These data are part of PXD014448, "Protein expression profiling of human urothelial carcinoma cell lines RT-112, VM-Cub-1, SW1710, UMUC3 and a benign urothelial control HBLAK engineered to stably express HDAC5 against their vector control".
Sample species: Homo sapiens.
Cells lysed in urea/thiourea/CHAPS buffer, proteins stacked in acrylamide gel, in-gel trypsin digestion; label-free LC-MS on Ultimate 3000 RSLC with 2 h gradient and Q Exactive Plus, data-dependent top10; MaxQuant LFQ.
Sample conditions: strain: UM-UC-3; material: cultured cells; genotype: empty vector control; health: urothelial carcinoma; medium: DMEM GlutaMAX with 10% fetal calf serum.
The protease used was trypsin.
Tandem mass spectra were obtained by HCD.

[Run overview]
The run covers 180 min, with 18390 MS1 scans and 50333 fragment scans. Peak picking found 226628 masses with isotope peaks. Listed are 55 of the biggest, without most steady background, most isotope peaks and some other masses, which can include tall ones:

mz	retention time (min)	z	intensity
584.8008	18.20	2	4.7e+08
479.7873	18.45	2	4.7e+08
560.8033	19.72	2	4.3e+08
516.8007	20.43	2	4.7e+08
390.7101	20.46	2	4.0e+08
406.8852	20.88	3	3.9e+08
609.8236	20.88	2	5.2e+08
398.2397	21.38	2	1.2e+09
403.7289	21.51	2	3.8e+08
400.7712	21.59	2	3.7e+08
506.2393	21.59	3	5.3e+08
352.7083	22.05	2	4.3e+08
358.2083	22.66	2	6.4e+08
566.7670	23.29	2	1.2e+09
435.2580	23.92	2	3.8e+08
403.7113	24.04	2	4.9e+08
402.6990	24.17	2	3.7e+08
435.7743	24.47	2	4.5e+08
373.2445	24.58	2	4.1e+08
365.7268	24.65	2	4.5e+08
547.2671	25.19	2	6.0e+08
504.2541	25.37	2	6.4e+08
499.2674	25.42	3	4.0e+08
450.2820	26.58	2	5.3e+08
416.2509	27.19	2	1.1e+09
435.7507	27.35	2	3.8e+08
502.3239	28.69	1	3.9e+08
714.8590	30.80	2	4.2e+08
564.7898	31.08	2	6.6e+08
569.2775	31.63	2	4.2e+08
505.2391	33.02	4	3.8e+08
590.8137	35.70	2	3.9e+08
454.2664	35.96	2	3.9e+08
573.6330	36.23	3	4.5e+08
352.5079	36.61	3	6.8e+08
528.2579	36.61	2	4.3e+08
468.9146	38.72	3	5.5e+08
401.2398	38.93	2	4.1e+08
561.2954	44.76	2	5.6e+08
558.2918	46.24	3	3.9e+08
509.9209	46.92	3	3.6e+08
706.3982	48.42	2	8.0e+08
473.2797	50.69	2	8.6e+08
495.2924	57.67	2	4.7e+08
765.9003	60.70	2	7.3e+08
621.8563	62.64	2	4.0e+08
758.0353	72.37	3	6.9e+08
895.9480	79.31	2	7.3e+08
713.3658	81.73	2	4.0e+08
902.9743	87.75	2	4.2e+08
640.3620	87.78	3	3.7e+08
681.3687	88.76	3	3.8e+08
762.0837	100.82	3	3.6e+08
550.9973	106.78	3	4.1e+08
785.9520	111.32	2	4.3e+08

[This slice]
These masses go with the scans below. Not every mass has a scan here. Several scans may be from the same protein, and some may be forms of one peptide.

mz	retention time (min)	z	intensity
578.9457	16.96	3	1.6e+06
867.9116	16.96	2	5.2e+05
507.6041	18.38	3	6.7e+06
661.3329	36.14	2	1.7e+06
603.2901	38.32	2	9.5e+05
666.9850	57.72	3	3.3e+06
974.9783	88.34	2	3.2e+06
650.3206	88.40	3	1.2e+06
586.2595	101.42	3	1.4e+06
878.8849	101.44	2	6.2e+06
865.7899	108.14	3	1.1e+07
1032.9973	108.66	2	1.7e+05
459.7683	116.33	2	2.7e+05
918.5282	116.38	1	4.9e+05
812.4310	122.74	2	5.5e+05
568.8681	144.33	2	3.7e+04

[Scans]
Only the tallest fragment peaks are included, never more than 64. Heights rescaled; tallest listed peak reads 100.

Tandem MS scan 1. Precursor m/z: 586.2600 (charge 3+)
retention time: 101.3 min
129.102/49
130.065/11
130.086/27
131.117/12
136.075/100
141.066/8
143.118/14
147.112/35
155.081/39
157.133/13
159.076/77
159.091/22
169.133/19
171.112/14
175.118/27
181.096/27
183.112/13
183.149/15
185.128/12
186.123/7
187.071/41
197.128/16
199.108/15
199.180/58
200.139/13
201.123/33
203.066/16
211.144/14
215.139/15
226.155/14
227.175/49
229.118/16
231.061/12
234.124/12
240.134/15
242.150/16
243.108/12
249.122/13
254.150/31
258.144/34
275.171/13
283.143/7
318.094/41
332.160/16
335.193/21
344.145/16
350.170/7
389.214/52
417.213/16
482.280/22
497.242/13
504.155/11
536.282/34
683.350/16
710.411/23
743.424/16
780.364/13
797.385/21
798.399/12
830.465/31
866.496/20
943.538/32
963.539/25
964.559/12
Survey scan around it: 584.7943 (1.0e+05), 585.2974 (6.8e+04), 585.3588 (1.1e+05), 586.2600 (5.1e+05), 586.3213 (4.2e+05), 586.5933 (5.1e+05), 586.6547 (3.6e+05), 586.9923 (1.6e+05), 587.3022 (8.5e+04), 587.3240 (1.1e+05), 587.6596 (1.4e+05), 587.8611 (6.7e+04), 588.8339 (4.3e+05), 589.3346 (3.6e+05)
Potential peptides:
1. DASDDLDDLNFFNQK [0.99]
Matched peaks:
129.102 → y1-H2O
130.086 → y1-NH3
147.112 → y1
159.076 → a2
187.071 → b2
258.144 → y2-NH3
275.171 → y2
318.094 → int(SDD)
344.145 → int(DDL)
389.214 → y3
504.155 → b5
536.282 → y4
683.350 → y5
780.364 → y6-NH3
797.385 → y6

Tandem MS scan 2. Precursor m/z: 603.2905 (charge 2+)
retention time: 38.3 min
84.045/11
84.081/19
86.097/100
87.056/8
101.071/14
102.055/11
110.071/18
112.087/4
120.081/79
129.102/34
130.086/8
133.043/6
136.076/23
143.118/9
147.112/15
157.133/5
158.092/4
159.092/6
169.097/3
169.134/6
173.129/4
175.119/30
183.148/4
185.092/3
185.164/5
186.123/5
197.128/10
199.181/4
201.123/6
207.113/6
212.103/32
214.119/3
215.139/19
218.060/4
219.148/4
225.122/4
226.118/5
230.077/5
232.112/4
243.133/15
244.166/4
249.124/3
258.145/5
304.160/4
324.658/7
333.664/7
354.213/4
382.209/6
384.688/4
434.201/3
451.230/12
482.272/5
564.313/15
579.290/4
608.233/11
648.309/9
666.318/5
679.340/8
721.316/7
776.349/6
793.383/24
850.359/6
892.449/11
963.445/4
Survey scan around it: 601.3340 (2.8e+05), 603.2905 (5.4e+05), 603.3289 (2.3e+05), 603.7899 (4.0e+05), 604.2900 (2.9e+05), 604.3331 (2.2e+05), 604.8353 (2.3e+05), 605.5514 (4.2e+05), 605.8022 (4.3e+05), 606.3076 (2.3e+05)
Potential peptides:
1. ELIEIGC(+57.02)EDK [0.99]
Matched peaks:
84.045 → Imm-E-H2O
84.081 → Imm-K-NH3
86.097 → Imm-L/I
102.055 → a1
129.102 → y1-H2O
130.086 → y1-NH3
133.043 → Imm-C(cam)
147.112 → y1
215.139 → a2
225.122 → b2-H2O
243.133 → b2
608.233 → y5
721.316 → y6
850.359 → y7
963.445 → y8

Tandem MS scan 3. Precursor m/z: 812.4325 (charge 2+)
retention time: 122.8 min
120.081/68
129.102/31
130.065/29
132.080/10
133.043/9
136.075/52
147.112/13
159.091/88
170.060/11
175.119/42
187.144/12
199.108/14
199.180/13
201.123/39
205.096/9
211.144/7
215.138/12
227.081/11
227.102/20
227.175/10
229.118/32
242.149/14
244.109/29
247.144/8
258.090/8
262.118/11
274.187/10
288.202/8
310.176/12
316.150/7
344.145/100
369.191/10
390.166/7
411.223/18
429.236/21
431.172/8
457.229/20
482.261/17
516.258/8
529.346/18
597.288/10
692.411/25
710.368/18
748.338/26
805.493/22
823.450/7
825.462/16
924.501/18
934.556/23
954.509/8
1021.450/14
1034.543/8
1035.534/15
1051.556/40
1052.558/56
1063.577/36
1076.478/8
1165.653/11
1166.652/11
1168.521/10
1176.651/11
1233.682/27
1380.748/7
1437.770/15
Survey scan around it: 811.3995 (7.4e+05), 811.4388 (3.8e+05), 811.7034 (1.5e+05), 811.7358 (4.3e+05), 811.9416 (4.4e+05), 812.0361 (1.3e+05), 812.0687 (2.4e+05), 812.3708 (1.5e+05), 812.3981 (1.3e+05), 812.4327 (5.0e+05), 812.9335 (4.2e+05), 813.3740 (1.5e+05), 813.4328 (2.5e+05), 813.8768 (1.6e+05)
Potential peptides:
1. WGFGLEELYGLALR [0.99]
Matched peaks:
120.081 → Imm-F
136.075 → Imm-Y
159.091 → Imm-W
175.119 → y1
242.149 → int(GLA)
244.109 → b2
262.118 → int(GFG)
288.202 → y2
529.346 → y5
692.411 → y6
805.493 → y7
1063.577 → y9
1176.651 → y10
1233.682 → y11
1380.748 → y12
1437.770 → y13

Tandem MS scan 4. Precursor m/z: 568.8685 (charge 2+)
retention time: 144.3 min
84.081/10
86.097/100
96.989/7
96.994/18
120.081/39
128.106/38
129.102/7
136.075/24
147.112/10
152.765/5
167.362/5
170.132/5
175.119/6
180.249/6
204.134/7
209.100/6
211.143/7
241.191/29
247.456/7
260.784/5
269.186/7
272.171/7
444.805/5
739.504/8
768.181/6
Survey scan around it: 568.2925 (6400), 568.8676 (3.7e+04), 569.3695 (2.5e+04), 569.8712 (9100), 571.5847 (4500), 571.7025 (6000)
Potential peptides: unassigned

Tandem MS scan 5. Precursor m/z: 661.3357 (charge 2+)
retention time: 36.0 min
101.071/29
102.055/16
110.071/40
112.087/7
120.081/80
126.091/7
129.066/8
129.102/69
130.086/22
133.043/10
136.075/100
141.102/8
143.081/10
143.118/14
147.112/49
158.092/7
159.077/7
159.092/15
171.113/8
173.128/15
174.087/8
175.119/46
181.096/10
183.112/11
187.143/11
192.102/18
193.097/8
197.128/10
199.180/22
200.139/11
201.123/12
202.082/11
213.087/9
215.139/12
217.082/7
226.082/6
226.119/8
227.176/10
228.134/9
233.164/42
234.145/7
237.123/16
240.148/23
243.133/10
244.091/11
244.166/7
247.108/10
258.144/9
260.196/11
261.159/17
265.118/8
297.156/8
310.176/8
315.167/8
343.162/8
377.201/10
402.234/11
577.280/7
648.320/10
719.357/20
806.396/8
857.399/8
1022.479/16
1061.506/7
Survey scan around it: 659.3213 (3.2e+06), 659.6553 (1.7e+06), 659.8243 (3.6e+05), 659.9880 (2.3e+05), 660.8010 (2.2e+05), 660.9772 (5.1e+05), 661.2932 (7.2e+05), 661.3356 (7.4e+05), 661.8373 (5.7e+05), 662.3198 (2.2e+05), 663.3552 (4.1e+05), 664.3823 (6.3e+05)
Potential peptides:
1. FLENVAAAETEK [0.99]
Matched peaks:
102.055 → Imm-E
120.081 → Imm-F
129.102 → y1-H2O
130.086 → y1-NH3
147.112 → y1
233.164 → a2
258.144 → y2-H2O
261.159 → b2
343.162 → int(ENV)
377.201 → y3
577.280 → y5
648.320 → y6
719.357 → y7
1061.506 → y10

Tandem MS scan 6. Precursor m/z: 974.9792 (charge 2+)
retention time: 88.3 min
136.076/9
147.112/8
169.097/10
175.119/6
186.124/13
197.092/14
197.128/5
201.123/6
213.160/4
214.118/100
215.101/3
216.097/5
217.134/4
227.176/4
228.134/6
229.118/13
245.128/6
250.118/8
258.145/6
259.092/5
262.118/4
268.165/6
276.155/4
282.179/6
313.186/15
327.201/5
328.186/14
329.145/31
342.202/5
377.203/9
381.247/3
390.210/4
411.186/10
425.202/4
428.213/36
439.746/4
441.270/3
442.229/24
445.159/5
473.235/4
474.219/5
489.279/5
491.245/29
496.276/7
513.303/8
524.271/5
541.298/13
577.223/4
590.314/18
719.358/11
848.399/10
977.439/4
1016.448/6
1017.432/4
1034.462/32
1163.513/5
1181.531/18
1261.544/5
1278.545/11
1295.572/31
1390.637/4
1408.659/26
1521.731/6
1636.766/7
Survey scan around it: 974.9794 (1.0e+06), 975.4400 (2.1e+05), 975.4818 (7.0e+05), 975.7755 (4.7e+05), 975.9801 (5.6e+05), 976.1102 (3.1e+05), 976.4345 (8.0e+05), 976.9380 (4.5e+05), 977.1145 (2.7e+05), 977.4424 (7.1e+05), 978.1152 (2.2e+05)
Potential peptides:
1. VNVDIINFGEEEVNTEK [0.99]
Matched peaks:
147.112 → y1
186.124 → a2
197.092 → b2-NH3
201.123 → int(DI-CO)
214.118 → b2
215.101 → int(VD)
216.097 → int(NT)
227.176 → int(II)
228.134 → int(IN)
229.118 → int(DI)
258.145 → y2-H2O
259.092 → int(EE)
262.118 → int(NF)
276.155 → y2
313.186 → b3
328.186 → int(VDI)
329.145 → int(NVD)
342.202 → int(DII)
377.203 → y3
411.186 → b4-NH3
428.213 → b4
441.270 → int(VDII)
442.229 → int(NVDI)
445.159 → int(GEEE)
473.235 → y4-H2O
474.219 → y4-NH3
491.245 → y4
513.303 → a5
524.271 → b5-NH3
541.298 → b5
590.314 → y5
719.358 → y6
848.399 → y7
977.439 → y8
1016.448 → y9-H2O
1017.432 → y9-NH3
1034.462 → y9
1163.513 → y10-H2O
1181.531 → y10
1278.545 → y11-NH3
1295.572 → y11
1390.637 → y12-H2O
1408.659 → y12
1521.731 → y13
1636.766 → y14

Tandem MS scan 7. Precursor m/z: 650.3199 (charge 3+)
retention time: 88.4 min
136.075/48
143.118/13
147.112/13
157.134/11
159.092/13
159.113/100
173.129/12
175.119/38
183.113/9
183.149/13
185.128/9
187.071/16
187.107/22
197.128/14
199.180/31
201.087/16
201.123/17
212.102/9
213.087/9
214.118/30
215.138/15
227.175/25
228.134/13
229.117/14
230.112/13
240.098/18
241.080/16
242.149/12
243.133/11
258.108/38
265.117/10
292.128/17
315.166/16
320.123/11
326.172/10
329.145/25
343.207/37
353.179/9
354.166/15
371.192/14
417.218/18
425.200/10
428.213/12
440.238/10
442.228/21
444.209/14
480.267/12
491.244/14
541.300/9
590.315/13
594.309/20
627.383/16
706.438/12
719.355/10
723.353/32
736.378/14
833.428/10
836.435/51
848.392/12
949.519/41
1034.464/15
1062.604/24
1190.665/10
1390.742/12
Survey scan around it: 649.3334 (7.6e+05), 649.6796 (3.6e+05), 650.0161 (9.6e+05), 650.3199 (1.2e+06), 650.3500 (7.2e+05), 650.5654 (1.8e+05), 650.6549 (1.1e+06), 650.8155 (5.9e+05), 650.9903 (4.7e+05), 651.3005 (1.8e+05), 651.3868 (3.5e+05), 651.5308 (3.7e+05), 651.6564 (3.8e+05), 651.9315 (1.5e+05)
Same neutral mass as scan 6, at another charge and at about the same time. Shared peaks include scan 6's b4, b5, y1, y4, y5, y6, y7 and y9.
Potential peptides:
1. VNVDIINFGEEEVNTEK [0.90]
Matched peaks:
147.112 → y1
214.118 → b2
428.213 → b4
491.244 → y4
541.300 → b5
590.315 → y5
719.355 → y6
848.392 → y7
1034.464 → y9

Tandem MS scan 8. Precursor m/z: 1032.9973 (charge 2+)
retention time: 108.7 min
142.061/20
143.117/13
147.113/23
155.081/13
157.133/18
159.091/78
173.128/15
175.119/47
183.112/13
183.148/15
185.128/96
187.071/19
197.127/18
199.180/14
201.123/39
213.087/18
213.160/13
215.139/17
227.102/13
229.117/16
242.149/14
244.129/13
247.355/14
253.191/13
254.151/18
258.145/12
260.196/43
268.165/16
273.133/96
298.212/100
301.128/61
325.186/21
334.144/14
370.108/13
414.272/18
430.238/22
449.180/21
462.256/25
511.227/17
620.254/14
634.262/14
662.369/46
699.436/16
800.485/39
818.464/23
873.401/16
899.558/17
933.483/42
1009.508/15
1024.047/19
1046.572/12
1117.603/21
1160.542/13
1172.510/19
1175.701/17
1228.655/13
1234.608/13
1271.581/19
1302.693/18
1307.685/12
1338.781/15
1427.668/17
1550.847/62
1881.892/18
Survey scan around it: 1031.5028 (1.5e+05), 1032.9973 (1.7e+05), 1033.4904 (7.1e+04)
Potential peptides:
1. (+57.02)-GWFDAEGQALDGVSISDLK [0.70]
Matched peaks:
147.113 → y1
159.091 → Imm-W
244.129 → int(GVS)
260.196 → y2
273.133 → a2
301.128 → b2
449.180 → int(WFD)
462.256 → y4
634.262 → b5
662.369 → y6
818.464 → y8
933.483 → y9
1046.572 → y10
1117.603 → y11
1228.655 → y12-NH3
1302.693 → y13

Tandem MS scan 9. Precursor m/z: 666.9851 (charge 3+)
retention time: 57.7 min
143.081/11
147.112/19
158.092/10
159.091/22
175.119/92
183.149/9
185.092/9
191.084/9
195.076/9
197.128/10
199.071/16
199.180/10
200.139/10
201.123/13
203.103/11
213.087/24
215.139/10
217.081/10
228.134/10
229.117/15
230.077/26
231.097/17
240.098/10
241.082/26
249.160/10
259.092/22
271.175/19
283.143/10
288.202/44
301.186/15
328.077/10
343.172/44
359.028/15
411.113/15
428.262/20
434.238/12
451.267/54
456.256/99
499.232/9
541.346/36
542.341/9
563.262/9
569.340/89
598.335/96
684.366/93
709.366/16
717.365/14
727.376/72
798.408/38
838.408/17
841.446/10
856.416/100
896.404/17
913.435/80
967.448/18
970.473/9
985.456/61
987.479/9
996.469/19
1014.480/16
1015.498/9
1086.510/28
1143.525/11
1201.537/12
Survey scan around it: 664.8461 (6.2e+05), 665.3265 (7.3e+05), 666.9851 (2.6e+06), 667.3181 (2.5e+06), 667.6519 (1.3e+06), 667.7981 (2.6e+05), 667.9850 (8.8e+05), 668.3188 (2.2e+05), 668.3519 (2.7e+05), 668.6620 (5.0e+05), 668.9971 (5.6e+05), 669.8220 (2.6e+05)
Potential peptides:
1. RGEIIDNDTEEEFYLR [0.99]
Matched peaks:
158.092 → y1-NH3
175.119 → y1
199.071 → int(DT-H2O)
201.123 → int(ID-CO)
203.103 → int(TE-CO)
213.087 → int(TE-H2O)
217.081 → int(DT)
229.117 → int(ID)
230.077 → int(DN)
231.097 → int(TE)
241.082 → int(EE-H2O)
259.092 → int(EE)
271.175 → y2-NH3
288.202 → y2
343.172 → b3
428.262 → a4
434.238 → y3-NH3
451.267 → y3
456.256 → b4
499.232 → b9-NH3^2+
541.346 → a5
563.262 → b10-H2O^2+
569.340 → b5
598.335 → y4
684.366 → b6
709.366 → y5-H2O
727.376 → y5
798.408 → b7
838.408 → y6-H2O
856.416 → y6
896.404 → b8-NH3
913.435 → b8
967.448 → y7-H2O
985.456 → y7
996.469 → b9-H2O
1014.480 → b9
1086.510 → y8
1143.525 → b10
1201.537 → y9

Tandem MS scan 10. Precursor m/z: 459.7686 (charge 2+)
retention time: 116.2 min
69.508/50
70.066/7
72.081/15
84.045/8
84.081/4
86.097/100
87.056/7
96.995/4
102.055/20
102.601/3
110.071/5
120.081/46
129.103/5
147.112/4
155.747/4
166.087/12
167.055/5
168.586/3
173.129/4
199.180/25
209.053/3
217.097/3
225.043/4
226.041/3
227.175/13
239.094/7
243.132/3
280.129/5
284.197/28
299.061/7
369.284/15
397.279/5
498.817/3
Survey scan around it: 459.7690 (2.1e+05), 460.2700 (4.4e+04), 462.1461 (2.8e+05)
Potential peptides:
1. ILGLLENF [0.99]
Matched peaks:
84.045 → Imm-E-H2O
86.097 → Imm-L/I
87.056 → Imm-N
102.055 → Imm-E
120.081 → Imm-F
166.087 → y1
199.180 → a2
227.175 → b2
243.132 → int(LE)
280.129 → y2
284.197 → b3
369.284 → a4
397.279 → b4

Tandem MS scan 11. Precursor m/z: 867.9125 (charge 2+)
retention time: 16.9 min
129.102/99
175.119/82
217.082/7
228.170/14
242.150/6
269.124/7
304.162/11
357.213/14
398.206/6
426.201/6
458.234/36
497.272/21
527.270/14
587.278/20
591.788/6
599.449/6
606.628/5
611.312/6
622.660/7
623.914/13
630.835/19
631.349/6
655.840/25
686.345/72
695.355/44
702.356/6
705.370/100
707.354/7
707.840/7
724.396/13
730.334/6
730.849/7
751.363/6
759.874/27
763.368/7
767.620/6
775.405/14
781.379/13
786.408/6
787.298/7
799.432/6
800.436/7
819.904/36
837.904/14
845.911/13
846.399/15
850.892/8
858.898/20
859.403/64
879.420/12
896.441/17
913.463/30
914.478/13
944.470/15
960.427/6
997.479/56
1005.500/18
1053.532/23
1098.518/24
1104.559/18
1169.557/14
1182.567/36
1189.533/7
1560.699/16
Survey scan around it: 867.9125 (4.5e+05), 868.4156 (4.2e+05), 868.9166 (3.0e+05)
Potential peptides:
1. SEEERVTETQKNER [0.99]
Matched peaks:
175.119 → y1
217.082 → b2
304.162 → y2
630.835 → y10^2+
686.345 → y11-H2O^2+
695.355 → y11^2+
730.334 → b6
751.363 → y12-NH3^2+
759.874 → y12^2+
775.405 → y6
858.898 → precursor-H2O^2+
859.403 → precursor-NH3^2+
960.427 → b8
1005.500 → y8
1104.559 → y9
1189.533 → b10
1560.699 → b13

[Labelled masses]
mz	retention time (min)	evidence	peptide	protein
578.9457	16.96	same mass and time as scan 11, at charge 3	SEEERVTETQKNER	RDX
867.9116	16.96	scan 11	SEEERVTETQKNER	RDX
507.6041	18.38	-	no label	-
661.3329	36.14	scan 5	FLENVAAAETEK	FHOD1
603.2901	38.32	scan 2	ELIEIGC(+57.02)EDK	MLH1
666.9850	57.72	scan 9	RGEIIDNDTEEEFYLR	CTNNBL1
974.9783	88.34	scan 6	VNVDIINFGEEEVNTEK	PSMD4 (or a close relative)
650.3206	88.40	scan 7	VNVDIINFGEEEVNTEK	PSMD4 (or a close relative)
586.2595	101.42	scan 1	DASDDLDDLNFFNQK	EIF2S2
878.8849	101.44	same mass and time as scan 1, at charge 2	DASDDLDDLNFFNQK	EIF2S2
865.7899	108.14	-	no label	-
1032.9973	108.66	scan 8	(+57.02)-GWFDAEGQALDGVSISDLK (uncertain)	RPA1, if the peptide is right
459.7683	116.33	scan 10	ILGLLENF	CTNNBL1
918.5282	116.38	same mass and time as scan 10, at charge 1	ILGLLENF	CTNNBL1
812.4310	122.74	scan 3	WGFGLEELYGLALR	ACBD3
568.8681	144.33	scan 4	no label	-

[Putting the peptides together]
- Scans 9 and 10: 2 peptides of Beta-catenin-like protein 1 (CTNNBL1, Q8WYA6). These scans cover residues 469-484 and 556-563 of its 563 residues.